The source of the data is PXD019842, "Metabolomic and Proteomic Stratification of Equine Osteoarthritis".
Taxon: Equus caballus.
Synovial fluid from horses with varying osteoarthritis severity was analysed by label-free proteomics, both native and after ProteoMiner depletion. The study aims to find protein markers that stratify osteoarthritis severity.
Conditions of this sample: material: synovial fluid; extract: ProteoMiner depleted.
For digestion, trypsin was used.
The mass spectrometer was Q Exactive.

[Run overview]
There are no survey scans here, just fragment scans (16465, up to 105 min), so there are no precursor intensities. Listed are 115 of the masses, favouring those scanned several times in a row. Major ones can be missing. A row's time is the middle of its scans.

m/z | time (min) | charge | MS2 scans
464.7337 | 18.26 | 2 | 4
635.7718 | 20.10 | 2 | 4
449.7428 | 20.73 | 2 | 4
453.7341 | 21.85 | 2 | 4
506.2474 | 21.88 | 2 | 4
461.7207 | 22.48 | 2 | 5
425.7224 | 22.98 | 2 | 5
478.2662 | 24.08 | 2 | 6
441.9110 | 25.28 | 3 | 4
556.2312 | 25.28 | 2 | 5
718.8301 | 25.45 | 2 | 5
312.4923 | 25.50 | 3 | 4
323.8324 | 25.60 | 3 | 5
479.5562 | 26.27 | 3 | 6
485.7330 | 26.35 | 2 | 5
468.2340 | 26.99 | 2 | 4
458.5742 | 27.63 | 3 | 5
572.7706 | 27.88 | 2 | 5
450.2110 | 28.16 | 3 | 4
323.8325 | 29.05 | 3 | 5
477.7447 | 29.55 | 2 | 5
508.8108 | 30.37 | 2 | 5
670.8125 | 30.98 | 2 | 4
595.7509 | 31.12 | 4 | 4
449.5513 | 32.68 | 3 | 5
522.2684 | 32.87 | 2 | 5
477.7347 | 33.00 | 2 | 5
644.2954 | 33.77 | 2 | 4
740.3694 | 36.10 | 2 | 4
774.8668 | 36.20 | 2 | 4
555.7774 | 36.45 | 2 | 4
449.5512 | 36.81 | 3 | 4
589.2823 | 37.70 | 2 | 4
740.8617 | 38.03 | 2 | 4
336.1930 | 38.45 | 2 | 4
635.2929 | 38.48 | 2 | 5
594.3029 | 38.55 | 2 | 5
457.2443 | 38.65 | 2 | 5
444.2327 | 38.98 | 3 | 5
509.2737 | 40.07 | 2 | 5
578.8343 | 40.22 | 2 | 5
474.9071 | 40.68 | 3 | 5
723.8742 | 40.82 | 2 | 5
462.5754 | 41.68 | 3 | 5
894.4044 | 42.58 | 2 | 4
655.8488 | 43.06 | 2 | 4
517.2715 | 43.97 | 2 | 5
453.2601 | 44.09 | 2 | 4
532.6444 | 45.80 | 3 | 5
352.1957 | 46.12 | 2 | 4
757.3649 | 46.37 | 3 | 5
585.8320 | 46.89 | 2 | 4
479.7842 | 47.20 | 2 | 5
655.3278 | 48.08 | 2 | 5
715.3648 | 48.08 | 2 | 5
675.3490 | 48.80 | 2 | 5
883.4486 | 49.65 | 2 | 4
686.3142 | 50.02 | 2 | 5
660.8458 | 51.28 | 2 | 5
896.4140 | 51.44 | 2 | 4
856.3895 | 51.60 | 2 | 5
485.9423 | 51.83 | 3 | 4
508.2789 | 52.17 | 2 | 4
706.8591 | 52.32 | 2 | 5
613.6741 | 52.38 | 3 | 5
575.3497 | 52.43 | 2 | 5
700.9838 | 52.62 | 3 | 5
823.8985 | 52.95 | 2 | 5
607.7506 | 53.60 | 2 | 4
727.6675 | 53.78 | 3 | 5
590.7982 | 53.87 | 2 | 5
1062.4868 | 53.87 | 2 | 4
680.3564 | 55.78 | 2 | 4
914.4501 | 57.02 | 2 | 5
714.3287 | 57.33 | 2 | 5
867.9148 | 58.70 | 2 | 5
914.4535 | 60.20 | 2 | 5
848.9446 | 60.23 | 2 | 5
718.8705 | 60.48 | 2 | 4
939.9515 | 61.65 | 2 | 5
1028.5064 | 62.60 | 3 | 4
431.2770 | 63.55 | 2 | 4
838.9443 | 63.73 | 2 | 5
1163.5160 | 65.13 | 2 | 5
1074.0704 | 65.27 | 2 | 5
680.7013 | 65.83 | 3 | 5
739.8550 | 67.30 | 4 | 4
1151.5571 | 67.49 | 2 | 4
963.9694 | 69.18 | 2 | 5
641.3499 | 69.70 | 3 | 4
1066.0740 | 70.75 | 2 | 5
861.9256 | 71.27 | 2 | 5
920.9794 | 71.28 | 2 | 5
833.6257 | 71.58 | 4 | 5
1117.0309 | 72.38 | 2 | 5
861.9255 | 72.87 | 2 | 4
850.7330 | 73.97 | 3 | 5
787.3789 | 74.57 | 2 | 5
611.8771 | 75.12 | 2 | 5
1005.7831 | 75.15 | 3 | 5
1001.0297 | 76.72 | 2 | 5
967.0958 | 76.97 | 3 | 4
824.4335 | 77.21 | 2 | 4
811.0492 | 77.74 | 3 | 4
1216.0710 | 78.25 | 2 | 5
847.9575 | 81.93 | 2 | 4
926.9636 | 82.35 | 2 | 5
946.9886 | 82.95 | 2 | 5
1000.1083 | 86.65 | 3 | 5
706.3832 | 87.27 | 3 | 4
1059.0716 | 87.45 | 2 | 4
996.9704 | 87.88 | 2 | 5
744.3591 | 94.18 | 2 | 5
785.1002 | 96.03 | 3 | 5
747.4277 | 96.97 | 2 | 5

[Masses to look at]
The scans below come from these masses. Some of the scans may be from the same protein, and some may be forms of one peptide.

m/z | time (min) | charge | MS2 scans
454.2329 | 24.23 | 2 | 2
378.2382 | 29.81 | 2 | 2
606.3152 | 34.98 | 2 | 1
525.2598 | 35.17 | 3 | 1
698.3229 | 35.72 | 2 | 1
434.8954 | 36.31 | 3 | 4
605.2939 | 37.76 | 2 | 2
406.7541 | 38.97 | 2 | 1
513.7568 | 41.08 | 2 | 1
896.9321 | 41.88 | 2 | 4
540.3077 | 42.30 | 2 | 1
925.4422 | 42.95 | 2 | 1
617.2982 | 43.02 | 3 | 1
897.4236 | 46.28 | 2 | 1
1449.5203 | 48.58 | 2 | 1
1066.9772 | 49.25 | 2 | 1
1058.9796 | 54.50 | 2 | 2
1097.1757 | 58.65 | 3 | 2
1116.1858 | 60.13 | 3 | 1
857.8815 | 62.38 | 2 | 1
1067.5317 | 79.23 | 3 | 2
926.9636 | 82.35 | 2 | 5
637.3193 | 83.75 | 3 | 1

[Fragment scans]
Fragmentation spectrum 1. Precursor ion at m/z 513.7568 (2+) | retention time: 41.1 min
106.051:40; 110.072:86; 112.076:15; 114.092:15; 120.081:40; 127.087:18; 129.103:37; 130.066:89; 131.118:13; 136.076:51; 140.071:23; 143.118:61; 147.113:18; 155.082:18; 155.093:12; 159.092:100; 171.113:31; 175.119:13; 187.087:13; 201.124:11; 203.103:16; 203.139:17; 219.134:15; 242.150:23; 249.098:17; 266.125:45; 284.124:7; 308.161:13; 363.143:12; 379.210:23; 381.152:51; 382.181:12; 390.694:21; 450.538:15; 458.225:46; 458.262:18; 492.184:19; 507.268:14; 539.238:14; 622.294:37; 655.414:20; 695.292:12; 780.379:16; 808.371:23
Assignment: IQHQDWLS
Confidence in the match: confident
Source protein: Immunoglobulin heavy constant mu (IGHM, H9GZQ9)
Assigned peaks: 106.051 is y1; 110.072 is Imm-H; 159.092 is Imm-W; 201.124 is y2-H2O; 219.134 is y2; 242.150 is b2; 379.210 is b3; 381.152 is int. HQD; 507.268 is b4; 622.294 is b5; 780.379 is a6; 808.371 is b6

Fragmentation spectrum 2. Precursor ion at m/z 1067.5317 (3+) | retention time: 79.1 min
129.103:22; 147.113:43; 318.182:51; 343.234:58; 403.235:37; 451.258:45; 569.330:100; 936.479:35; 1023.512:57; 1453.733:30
Assignment: VFALAPGC(+57.02)GTTSDSTVALGC(+57.02)LVSGYFPEPVK
Confidence in the match: possible
Source protein: Immunoglobulin heavy constant mu (IGHM, A0A3Q2I9S7), if the peptide is right
Assigned peaks: 129.103 is y1-H2O; 147.113 is y1; 318.182 is b3; 343.234 is y3; 403.235 is int. FALA; 569.330 is y5; 936.479 is y8; 1023.512 is y9

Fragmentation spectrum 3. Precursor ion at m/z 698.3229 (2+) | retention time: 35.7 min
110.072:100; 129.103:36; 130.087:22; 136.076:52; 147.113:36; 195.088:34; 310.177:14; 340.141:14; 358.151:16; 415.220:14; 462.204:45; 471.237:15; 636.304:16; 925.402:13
Assignment: HGYLHAEDYYK
Confidence in the match: confident
Source protein: Complement factor H (CFH, F7E3H8)
Assigned peaks: 110.072 is Imm-H; 129.103 is y1-H2O; 130.087 is y1-NH3; 136.076 is Imm-Y; 147.113 is y1; 195.088 is b2; 310.177 is y2; 340.141 is b3-H2O; 358.151 is b3; 462.204 is b8++; 471.237 is b4; 925.402 is y7

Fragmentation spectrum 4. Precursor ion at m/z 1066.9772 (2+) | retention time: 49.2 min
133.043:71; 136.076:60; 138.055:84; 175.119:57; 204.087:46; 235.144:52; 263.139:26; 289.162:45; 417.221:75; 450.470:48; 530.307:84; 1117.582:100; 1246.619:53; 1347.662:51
Assignment: VYC(+57.02)DM(+15.99)TTESGGWTVIQNR
Confidence in the match: probable
Source protein: Fibrinogen beta chain (FGB, F6PH38)
Assigned peaks: 133.043 is Imm-C(cam); 136.076 is Imm-Y; 175.119 is y1; 235.144 is a2; 263.139 is b2; 289.162 is y2; 417.221 is y3; 530.307 is y4; 1117.582 is y10; 1246.619 is y11; 1347.662 is y12

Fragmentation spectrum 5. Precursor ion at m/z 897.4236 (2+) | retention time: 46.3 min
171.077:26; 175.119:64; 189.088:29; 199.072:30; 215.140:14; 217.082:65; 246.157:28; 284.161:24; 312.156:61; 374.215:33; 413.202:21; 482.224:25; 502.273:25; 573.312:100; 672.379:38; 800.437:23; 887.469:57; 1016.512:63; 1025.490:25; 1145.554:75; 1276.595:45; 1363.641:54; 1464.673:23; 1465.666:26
Assignment: DTLTSMQ(+0.98)ESQVAQQAR
Confidence in the match: confident
Source protein: Apolipoprotein C-III (APOC3, P0DN28)
Assigned peaks: 175.119 is y1; 189.088 is a2; 199.072 is b2-H2O; 215.140 is int. TL; 217.082 is b2; 246.157 is y2; 312.156 is b3-H2O; 374.215 is y3; 413.202 is b4-H2O; 502.273 is y4; 573.312 is y5; 672.379 is y6; 800.437 is y7; 887.469 is y8; 1016.512 is y9; 1145.554 is y10; 1276.595 is y11; 1464.673 is y13; 1465.666 is y13 M+1

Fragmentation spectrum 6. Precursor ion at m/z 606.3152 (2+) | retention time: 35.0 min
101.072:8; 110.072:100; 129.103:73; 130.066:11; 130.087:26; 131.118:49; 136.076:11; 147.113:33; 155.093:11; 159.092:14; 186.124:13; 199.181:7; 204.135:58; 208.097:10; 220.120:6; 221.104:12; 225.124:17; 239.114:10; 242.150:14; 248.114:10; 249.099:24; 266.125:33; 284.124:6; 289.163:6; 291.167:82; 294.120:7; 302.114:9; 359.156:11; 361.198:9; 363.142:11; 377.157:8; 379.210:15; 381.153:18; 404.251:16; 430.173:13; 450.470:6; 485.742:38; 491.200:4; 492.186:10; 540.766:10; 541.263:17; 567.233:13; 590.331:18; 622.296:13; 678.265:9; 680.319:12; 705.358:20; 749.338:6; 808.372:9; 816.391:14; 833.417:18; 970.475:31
Against scan 1, this peptide measures about 185.12 Da heavier. Shared peaks include that scan's b2, b3, b5 and b6. Moved by the same mass: that scan's y1 to 291.167 (y3 here), y2 to 404.251 (y4 here).
Assignment: IQHQDWLSGK
Confidence in the match: confident
Source protein: Immunoglobulin heavy constant mu (IGHM, H9GZQ9)
Assigned peaks: 101.072 is Imm-Q; 110.072 is Imm-H; 129.103 is y1-H2O; 130.087 is y1-NH3; 147.113 is y1; 159.092 is Imm-W; 186.124 is y2-H2O; 204.135 is y2; 225.124 is b2-NH3; 242.150 is b2; 266.125 is int. QH; 291.167 is y3; 302.114 is int. DW; 361.198 is b3-H2O; 379.210 is b3; 381.153 is int. HQD; 404.251 is y4; 430.173 is int. QDW; 485.742 is y8++; 540.766 is y9-H2O++; 541.263 is y9-NH3++; 567.233 is int. HQDW; 590.331 is y5; 622.296 is b5; 705.358 is y6; 808.372 is b6; 816.391 is y7-NH3; 833.417 is y7; 970.475 is y8

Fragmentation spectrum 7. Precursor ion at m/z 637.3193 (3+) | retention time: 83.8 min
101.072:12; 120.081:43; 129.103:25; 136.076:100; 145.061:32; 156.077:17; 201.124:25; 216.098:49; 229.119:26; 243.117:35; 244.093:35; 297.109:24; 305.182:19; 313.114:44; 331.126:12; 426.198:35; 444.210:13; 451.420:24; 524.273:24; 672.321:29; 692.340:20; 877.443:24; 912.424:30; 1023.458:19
Assignment: (+57.02)-DASLLDVVQGYMQQASK
Confidence in the match: possible
Source protein: Apolipoprotein C-III (APOC3, P0DN28), if the peptide is right
Assigned peaks: 101.072 is Imm-Q; 129.103 is y1-H2O; 136.076 is Imm-Y; 145.061 is a1; 201.124 is int. SL; 216.098 is a2; 229.119 is int. LD; 244.093 is b2; 305.182 is y3; 313.114 is b3-H2O; 331.126 is b3; 426.198 is b4-H2O; 444.210 is b4; 672.321 is b6; 692.340 is y6; 912.424 is y8; 1023.458 is y9-NH3

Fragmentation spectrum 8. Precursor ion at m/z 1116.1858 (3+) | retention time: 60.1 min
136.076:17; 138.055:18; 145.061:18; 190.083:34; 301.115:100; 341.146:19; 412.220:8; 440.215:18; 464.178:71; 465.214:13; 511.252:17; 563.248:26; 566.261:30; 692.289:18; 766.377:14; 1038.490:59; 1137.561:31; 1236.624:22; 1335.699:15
Assignment: (+57.02)-DQYVEPENVAVQC(+57.02)DSGYVVVGSQSITC(+57.02)SAK
Confidence in the match: possible
Source protein: Sushi domain-containing protein (LOC106783161, F6YWC0), if the peptide is right
Assigned peaks: 136.076 is Imm-Y; 145.061 is a1; 301.115 is b2; 341.146 is int. PEN; 440.215 is int. PENV; 464.178 is b3; 465.214 is y4; 511.252 is int. PENVA; 563.248 is b4; 566.261 is y5; 692.289 is b5; 766.377 is y7; 1038.490 is y10; 1137.561 is y11; 1236.624 is y12; 1335.699 is y13

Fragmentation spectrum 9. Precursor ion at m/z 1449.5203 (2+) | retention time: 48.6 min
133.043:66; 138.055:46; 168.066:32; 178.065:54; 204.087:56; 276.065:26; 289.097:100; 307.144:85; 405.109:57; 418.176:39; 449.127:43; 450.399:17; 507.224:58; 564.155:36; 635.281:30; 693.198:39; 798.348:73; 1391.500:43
Assignment: C(+57.02)QC(+57.02)DELC(+57.02)SYYQSC(+57.02)C(+57.02)ADYQAEC(+57.02)K
Confidence in the match: probable
Source protein: Vitronectin (VTN, F6V881)
Assigned peaks: 133.043 is a1; 276.065 is int. C(+57.02)D; 289.097 is b2; 307.144 is y2; 405.109 is int. C(+57.02)DE; 418.176 is y3-H2O; 449.127 is b3; 507.224 is y4; 564.155 is b4; 635.281 is y5; 693.198 is b5; 798.348 is y6; 1391.500 is y11

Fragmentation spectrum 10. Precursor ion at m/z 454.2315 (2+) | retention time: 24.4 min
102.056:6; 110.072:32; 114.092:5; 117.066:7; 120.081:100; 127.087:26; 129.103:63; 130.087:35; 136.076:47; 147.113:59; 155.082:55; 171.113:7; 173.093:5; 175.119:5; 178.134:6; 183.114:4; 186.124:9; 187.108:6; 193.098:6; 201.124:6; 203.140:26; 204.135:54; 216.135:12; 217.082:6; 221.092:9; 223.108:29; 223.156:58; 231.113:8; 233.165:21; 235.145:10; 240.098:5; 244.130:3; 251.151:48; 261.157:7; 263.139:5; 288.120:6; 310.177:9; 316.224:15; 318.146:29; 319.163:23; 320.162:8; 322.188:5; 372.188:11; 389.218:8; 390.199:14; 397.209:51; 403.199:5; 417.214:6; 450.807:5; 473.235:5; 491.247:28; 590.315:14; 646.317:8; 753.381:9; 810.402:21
Assignment: PGYVTADGK
Confidence in the match: confident
Source protein: Complement factor H (CFH, F7E3H8)
Assigned peaks: 127.087 is a2; 129.103 is y1-H2O; 130.087 is y1-NH3; 136.076 is Imm-Y; 147.113 is y1; 155.082 is b2; 173.093 is int. TA; 183.114 is int. VT-H2O; 186.124 is y2-H2O; 187.108 is y2-NH3; 193.098 is int. GY-CO; 201.124 is int. VT; 204.135 is y2; 221.092 is int. GY; 235.145 is int. YV-CO; 263.139 is int. YV; 288.120 is int. TAD; 318.146 is b3; 319.163 is y3; 320.162 is int. GYV; 372.188 is y4-H2O; 389.218 is a4; 390.199 is y4; 417.214 is b4; 473.235 is y5-H2O; 491.247 is y5; 590.315 is y6; 753.381 is y7; 810.402 is y8

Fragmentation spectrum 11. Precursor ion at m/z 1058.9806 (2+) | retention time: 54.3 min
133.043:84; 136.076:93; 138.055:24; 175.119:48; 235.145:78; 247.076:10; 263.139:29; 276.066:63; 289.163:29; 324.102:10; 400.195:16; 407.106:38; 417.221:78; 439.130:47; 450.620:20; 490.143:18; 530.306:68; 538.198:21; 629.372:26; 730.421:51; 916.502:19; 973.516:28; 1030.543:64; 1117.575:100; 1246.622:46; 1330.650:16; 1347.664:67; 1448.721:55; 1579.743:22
Relative to scan 4, this peptide measures about 15.99 Da lighter. Shared peaks include that scan's b2, y1, y2, y3, y4, y10, y11 and y12.
Assignment: VYC(+57.02)DMTTESGGWTVIQNR
Confidence in the match: confident
Source protein: Fibrinogen beta chain (FGB, F6PH38)
Assigned peaks: 133.043 is Imm-C(cam); 136.076 is Imm-Y; 175.119 is y1; 235.145 is a2; 247.076 is int. DM; 263.139 is b2; 276.066 is int. C(+57.02)D; 289.163 is y2; 324.102 is int. YC(+57.02); 400.195 is y3-NH3; 407.106 is int. C(+57.02)DM; 417.221 is y3; 439.130 is int. YC(+57.02)D; 530.306 is y4; 538.198 is b4; 629.372 is y5; 730.421 is y6; 916.502 is y7; 973.516 is y8; 1030.543 is y9; 1117.575 is y10; 1246.622 is y11; 1330.650 is y12-NH3; 1347.664 is y12; 1448.721 is y13; 1579.743 is y14

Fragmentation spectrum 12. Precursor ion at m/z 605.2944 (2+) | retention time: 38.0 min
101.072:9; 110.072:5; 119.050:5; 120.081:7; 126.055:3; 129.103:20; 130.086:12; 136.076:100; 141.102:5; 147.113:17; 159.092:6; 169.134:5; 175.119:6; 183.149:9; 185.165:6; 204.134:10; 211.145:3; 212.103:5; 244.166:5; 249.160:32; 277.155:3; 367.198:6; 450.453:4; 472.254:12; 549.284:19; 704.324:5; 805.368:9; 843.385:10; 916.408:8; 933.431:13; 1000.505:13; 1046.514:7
Assignment: YLQTVTDYGK, carrying a sodium ion in place of a proton (+21.982 Da) at an undetermined site
Confidence in the match: probable
Source protein: Apolipoprotein A-II (APOA2, P83704)
Assigned peaks: 101.072 is Imm-Q; 129.103 is y1-H2O; 130.086 is y1-NH3; 136.076 is Imm-Y; 147.113 is y1; 204.134 is y2; 249.160 is a2; 277.155 is b2; 367.198 is y3; 704.324 is y6; 805.368 is y7; 843.385 is b7; 916.408 is y8-NH3; 933.431 is y8; 1046.514 is y9

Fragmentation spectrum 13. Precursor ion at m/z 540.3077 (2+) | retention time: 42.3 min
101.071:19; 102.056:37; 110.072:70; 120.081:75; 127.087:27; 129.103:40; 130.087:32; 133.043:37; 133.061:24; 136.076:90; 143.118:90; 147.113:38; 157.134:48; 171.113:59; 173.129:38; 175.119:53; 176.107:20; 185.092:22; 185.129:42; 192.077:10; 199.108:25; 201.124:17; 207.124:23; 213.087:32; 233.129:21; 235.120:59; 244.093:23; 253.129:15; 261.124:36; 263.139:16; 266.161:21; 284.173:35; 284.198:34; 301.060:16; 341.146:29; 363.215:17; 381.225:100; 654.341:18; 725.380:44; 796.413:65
Assignment: GLIAALC(+57.02)PHK
Confidence in the match: confident
Source protein: Monocyte differentiation antigen CD14 (CD14, Q9TTT3)
Assigned peaks: 110.072 is Imm-H; 129.103 is y1-H2O; 130.087 is y1-NH3; 133.043 is Imm-C(cam); 143.118 is a2; 147.113 is y1; 171.113 is b2; 266.161 is y2-H2O; 284.173 is y2; 284.198 is b3; 363.215 is y3-H2O; 381.225 is y3; 654.341 is y5; 725.380 is y6; 796.413 is y7

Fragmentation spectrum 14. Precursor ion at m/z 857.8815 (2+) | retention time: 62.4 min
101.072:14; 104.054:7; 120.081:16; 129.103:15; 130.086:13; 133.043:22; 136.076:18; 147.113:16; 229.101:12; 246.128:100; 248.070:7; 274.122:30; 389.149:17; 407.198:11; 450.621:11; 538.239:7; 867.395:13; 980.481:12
Assignment: C(+57.02)LDSC(+57.02)VISLEMMEK
Confidence in the match: confident
Source protein: a variant or close relative of Complement factor H (CFH, F7E3H8)
Assigned peaks: 104.054 is Imm-M; 129.103 is y1-H2O; 130.086 is y1-NH3; 133.043 is a1; 147.113 is y1; 246.128 is a2; 248.070 is int. SC(+57.02); 274.122 is b2; 389.149 is b3; 407.198 is y3; 538.239 is y4; 867.395 is y7; 980.481 is y8

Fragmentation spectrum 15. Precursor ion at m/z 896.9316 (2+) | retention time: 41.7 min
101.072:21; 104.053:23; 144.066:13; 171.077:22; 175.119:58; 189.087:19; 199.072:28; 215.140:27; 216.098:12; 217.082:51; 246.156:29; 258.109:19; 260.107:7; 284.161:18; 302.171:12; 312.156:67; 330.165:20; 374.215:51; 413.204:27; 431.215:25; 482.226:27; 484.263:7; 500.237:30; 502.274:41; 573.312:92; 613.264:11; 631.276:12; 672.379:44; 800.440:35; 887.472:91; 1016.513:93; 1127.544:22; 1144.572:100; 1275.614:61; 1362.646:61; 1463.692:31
Compared with scan 5, this peptide measures about 0.98 Da lighter. Shared peaks include that scan's y2, y3, y4, y5, y6, y7, y8 and y9. Moved by the same mass: scan 5's y10 to 1144.572, y11 to 1275.614, y13 to 1463.692.
Assignment: DTLTSMQESQVAQQAR
Confidence in the match: confident
Source protein: Apolipoprotein C-III (APOC3, P0DN28)
Assigned peaks: 101.072 is Imm-Q; 104.053 is Imm-M; 175.119 is y1; 189.087 is a2; 199.072 is b2-H2O; 215.140 is int. TL; 216.098 is int. SQ; 217.082 is b2; 246.156 is y2; 258.109 is int. QE; 260.107 is int. MQ; 302.171 is a3; 312.156 is b3-H2O; 330.165 is b3; 374.215 is y3; 413.204 is b4-H2O; 431.215 is b4; 484.263 is y4-H2O; 500.237 is b5-H2O; 502.274 is y4; 573.312 is y5; 631.276 is b6-H2O; 672.379 is y6; 800.440 is y7; 887.472 is y8; 1016.513 is y9; 1127.544 is y10-NH3; 1144.572 is y10; 1275.614 is y11; 1362.646 is y12; 1463.692 is y13

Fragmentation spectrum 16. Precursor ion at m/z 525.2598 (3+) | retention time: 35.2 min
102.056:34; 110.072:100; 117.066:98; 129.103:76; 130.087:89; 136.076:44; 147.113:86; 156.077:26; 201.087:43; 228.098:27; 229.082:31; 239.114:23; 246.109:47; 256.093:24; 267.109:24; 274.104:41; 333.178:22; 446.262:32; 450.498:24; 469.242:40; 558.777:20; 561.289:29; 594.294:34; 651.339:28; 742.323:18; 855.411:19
Assignment: no reliable match

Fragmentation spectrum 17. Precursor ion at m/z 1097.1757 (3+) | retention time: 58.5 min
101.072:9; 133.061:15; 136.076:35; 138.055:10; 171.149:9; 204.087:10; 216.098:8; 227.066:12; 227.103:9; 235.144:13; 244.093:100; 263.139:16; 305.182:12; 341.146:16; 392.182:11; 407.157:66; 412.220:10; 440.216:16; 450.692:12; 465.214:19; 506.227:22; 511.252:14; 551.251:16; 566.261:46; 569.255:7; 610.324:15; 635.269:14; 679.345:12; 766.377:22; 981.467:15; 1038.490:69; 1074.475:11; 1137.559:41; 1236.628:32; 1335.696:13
Assignment: DQYVEPENVAVQC(+57.02)DSGYVVVGSQSITC(+57.02)SAK
Confidence in the match: confident
Source protein: Sushi domain-containing protein (LOC106783161, F6YWC0)
Assigned peaks: 101.072 is Imm-Q; 136.076 is Imm-Y; 216.098 is a2; 227.066 is b2-NH3; 227.103 is int. EP; 235.144 is int. YV-CO; 244.093 is b2; 263.139 is int. YV; 305.182 is y3; 341.146 is int. PEN; 392.182 is int. YVE; 407.157 is b3; 440.216 is int. PENV; 465.214 is y4; 506.227 is b4; 511.252 is int. PENVA; 566.261 is y5; 610.324 is int. PENVAV; 635.269 is b5; 679.345 is y6; 766.377 is y7; 981.467 is y9; 1038.490 is y10; 1074.475 is b9; 1137.559 is y11; 1236.628 is y12; 1335.696 is y13

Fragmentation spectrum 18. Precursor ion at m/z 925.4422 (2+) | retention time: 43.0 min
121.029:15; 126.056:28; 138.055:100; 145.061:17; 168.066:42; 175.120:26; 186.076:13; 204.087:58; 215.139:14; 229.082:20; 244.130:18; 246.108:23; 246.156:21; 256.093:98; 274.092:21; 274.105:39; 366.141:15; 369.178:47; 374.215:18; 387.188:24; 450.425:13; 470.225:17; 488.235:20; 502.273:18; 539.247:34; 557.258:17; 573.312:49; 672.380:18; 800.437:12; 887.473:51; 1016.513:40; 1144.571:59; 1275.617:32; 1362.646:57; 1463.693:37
Compared with scan 15, the neutral mass is about 57.02 Da heavier. The peaks in common include that scan's y6, y7, y8, y9, y10, y11, y12 and y13. Shifted by that mass: that scan's b2 to 274.105, b3 to 387.188, b4 to 488.235.
Assignment: (+57.02)-DTLTSMQESQVAQQAR
Confidence in the match: likely
Source protein: Apolipoprotein C-III (APOC3, P0DN28), if the peptide is right
Assigned peaks: 145.061 is a1; 175.120 is y1; 215.139 is int. TL; 246.108 is a2; 246.156 is y2; 256.093 is b2-H2O; 274.105 is b2; 369.178 is b3-H2O; 374.215 is y3; 387.188 is b3; 470.225 is b4-H2O; 488.235 is b4; 502.273 is y4; 557.258 is b5-H2O; 573.312 is y5; 672.380 is y6; 800.437 is y7; 887.473 is y8; 1016.513 is y9; 1144.571 is y10; 1275.617 is y11; 1362.646 is y12; 1463.693 is y13

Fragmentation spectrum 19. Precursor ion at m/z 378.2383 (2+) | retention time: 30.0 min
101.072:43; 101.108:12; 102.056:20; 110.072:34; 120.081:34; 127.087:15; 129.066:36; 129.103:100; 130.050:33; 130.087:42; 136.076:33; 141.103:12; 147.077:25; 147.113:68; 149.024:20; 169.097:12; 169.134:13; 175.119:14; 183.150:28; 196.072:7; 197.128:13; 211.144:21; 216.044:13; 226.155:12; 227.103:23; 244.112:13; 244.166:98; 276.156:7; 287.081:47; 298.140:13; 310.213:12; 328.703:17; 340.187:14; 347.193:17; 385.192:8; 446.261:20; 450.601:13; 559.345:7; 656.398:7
Assignment: VPLVAEK
Confidence in the match: confident
Source protein: Glycine--tRNA ligase (GARS1, F7CMB4)
Assigned peaks: 101.108 is Imm-K; 102.056 is Imm-E; 129.103 is y1-H2O; 130.087 is y1-NH3; 147.113 is y1; 169.134 is a2; 197.128 is b2; 276.156 is y2; 310.213 is b3; 328.703 is y6++; 347.193 is y3; 446.261 is y4; 559.345 is y5; 656.398 is y6

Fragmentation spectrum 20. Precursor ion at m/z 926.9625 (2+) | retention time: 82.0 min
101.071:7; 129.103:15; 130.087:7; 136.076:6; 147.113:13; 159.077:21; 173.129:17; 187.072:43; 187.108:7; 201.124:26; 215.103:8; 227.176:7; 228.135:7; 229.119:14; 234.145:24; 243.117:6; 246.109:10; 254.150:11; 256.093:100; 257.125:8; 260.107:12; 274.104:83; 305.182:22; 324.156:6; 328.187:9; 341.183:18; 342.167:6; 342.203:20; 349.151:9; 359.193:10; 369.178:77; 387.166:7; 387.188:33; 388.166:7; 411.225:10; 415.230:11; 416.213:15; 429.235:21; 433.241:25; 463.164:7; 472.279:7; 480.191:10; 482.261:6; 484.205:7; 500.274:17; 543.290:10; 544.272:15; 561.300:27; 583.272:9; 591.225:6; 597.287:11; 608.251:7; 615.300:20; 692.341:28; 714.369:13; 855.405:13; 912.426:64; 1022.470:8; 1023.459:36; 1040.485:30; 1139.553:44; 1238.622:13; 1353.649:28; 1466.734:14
Assignment: DASLLDVVQGYMQQASK
Confidence in the match: confident
Source protein: Apolipoprotein C-III (APOC3, P0DN28)
Assigned peaks: 101.071 is Imm-Q; 129.103 is y1-H2O; 130.087 is y1-NH3; 136.076 is Imm-Y; 147.113 is y1; 159.077 is a2; 173.129 is int. SL-CO; 187.072 is b2; 187.108 is int. DV-CO; 201.124 is int. SL; 215.103 is int. DV; 227.176 is int. LL; 228.135 is int. VQ; 229.119 is int. LD; 234.145 is y2; 246.109 is a3; 256.093 is b3-H2O; 257.125 is int. QQ; 260.107 is int. MQ; 274.104 is b3; 305.182 is y3; 328.187 is int. LDV; 342.203 is int. LLD; 349.151 is int. QGY; 359.193 is a4; 369.178 is b4-H2O; 387.188 is b4; 388.166 is int. MQQ; 415.230 is y4-H2O; 416.213 is y4-NH3; 429.235 is int. SLLD; 433.241 is y4; 472.279 is a5; 480.191 is int. QGYM; 482.261 is b5-H2O; 500.274 is b5; 543.290 is y5-H2O; 544.272 is y5-NH3; 561.300 is y5; 597.287 is b6-H2O; 615.300 is b6; 692.341 is y6; 714.369 is b7; 855.405 is y7; 912.426 is y8; 1022.470 is y9-H2O; 1023.459 is y9-NH3; 1040.485 is y9; 1139.553 is y10; 1238.622 is y11; 1353.649 is y12; 1466.734 is y13

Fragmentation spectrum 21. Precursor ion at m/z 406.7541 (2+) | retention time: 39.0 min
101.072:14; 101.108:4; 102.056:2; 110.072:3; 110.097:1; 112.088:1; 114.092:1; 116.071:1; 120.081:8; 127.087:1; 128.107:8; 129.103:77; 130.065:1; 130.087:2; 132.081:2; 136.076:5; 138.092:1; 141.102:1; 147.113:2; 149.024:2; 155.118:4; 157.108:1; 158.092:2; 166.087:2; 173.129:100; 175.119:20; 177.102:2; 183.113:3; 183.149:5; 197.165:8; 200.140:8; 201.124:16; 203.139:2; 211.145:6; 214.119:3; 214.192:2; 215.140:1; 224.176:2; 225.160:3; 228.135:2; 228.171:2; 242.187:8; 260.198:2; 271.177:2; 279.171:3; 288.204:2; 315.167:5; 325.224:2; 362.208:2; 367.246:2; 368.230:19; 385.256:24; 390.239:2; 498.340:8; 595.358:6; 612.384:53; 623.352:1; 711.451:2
Assignment: TVNIPLR
Confidence in the match: confident
Source protein: Adiponectin A (C1QB, F7BUV8)
Assigned peaks: 112.088 is Imm-R-NH3; 157.108 is y1-H2O; 158.092 is y1-NH3; 173.129 is a2; 175.119 is y1; 183.113 is b2-H2O; 183.149 is int. IP-CO; 200.140 is int. NI-CO; 201.124 is b2; 211.145 is int. IP; 214.119 is int. VN; 228.135 is int. NI; 271.177 is y2-NH3; 288.204 is y2; 315.167 is b3; 367.246 is y3-H2O; 368.230 is y3-NH3; 385.256 is y3; 498.340 is y4; 595.358 is y5-NH3; 612.384 is y5; 711.451 is y6

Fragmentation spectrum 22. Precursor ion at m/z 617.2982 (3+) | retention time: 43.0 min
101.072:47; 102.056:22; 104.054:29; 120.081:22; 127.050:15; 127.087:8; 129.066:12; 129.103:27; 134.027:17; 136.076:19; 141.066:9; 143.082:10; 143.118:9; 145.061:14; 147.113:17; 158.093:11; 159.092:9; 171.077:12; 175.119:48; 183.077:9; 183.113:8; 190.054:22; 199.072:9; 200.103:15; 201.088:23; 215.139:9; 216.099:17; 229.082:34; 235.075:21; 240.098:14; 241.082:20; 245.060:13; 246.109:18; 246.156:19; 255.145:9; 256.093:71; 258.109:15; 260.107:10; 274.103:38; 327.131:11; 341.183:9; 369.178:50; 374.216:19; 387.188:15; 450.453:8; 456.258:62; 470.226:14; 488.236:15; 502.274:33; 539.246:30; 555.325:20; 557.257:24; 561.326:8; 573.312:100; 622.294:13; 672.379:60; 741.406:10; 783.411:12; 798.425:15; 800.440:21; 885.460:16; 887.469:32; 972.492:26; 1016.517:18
Relative to scan 15, this peptide measures about 57.02 Da heavier. Shared peaks include scan 15's y2, y3, y4, y5, y6, y7, y8 and y9. Shifted by that mass: scan 15's b2 to 274.103, b3 to 387.188, b4 to 488.236.
Assignment: (+57.02)-DTLTSMQESQVAQQAR
Confidence in the match: likely
Source protein: Apolipoprotein C-III (APOC3, P0DN28), if the peptide is right
Assigned peaks: 101.072 is Imm-Q; 102.056 is Imm-E; 104.054 is Imm-M; 145.061 is a1; 158.093 is y1-NH3; 175.119 is y1; 200.103 is int. AQ; 215.139 is int. TL; 216.099 is int. SQ; 240.098 is int. QE-H2O; 246.109 is a2; 246.156 is y2; 256.093 is b2-H2O; 258.109 is int. QE; 260.107 is int. MQ; 274.103 is b2; 369.178 is b3-H2O; 374.216 is y3; 387.188 is b3; 470.226 is b4-H2O; 488.236 is b4; 502.274 is y4; 557.257 is b5-H2O; 573.312 is y5; 672.379 is y6; 783.411 is y7-NH3; 800.440 is y7; 887.469 is y8; 1016.517 is y9

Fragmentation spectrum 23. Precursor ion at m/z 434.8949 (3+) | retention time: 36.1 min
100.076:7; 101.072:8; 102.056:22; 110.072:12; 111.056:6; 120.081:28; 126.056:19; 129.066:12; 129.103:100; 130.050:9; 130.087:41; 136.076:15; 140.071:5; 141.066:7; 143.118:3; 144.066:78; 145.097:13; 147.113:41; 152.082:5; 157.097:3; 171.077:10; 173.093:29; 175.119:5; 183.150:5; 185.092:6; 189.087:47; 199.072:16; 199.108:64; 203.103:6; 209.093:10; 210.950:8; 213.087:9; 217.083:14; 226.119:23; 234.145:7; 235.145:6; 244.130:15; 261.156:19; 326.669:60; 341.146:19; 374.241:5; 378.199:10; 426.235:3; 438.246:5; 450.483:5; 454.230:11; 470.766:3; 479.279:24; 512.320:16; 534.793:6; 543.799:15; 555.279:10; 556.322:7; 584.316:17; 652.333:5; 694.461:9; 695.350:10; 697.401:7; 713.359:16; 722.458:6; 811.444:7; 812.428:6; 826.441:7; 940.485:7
Assignment: TPVQTREQESK
Confidence in the match: probable
Source protein: B double prime 1, subunit of RNA polymerase III transcription initiation factor IIIB (BDP1, A0A3Q2GVP8)
Assigned peaks: 101.072 is Imm-Q; 102.056 is Imm-E; 129.103 is y1-H2O; 130.087 is y1-NH3; 147.113 is y1; 173.093 is y3-H2O++; 199.108 is b2; 234.145 is y2; 426.235 is b4; 812.428 is b7; 940.485 is b8

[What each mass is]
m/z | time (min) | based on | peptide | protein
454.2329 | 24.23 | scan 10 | PGYVTADGK | CFH
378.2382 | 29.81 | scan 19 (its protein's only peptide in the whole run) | VPLVAEK | GARS1 (rests on one peptide)
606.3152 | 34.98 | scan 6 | IQHQDWLSGK | IGHM
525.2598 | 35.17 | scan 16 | unknown | -
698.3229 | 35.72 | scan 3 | HGYLHAEDYYK | CFH
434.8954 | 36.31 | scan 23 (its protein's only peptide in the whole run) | TPVQTREQESK | BDP1 (rests on one peptide)
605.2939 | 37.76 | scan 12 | YLQTVTDYGK and a sodium ion in place of a proton (+21.982 Da), position not fixed by the fragments | APOA2
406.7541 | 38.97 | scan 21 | TVNIPLR | C1QB
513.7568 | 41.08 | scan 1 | IQHQDWLS | IGHM
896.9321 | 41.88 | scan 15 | DTLTSMQESQVAQQAR | APOC3
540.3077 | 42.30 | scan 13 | GLIAALC(+57.02)PHK | CD14
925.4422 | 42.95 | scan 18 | (+57.02)-DTLTSMQESQVAQQAR (uncertain) | APOC3, if the peptide is right
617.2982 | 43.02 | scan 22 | (+57.02)-DTLTSMQESQVAQQAR (uncertain) | APOC3, if the peptide is right
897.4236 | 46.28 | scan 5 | DTLTSMQ(+0.98)ESQVAQQAR | APOC3
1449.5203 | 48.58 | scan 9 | C(+57.02)QC(+57.02)DELC(+57.02)SYYQSC(+57.02)C(+57.02)ADYQAEC(+57.02)K | VTN
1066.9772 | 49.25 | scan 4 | VYC(+57.02)DM(+15.99)TTESGGWTVIQNR | FGB
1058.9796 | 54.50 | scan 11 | VYC(+57.02)DMTTESGGWTVIQNR | FGB
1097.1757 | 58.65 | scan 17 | DQYVEPENVAVQC(+57.02)DSGYVVVGSQSITC(+57.02)SAK | Sushi domain-containing protein (F6YWC0)
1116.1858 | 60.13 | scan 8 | (+57.02)-DQYVEPENVAVQC(+57.02)DSGYVVVGSQSITC(+57.02)SAK (only a guess) | Sushi domain-containing protein (F6YWC0), if the peptide is right
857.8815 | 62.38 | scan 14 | C(+57.02)LDSC(+57.02)VISLEMMEK | a variant or close relative of CFH
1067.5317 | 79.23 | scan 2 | VFALAPGC(+57.02)GTTSDSTVALGC(+57.02)LVSGYFPEPVK (uncertain) | IGHM, if the peptide is right
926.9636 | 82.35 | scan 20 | DASLLDVVQGYMQQASK | APOC3
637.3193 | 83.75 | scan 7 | (+57.02)-DASLLDVVQGYMQQASK (only a guess) | APOC3, if the peptide is right

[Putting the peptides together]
- Scans 1 and 6: 2 peptides of Immunoglobulin heavy constant mu (IGHM, H9GZQ9). These scans cover residues 315-324 of its 525 residues.
- Scans 3, 10 and 14: 3 peptides of Complement factor H (CFH, F7E3H8) or of its close relatives.
- Scans 5, 15 and 20: 2 peptides of Apolipoprotein C-III (APOC3, P0DN28). These scans cover residues 23-39 and 43-58 of its 97 residues. Scans 7, 18 and 22 may belong here too.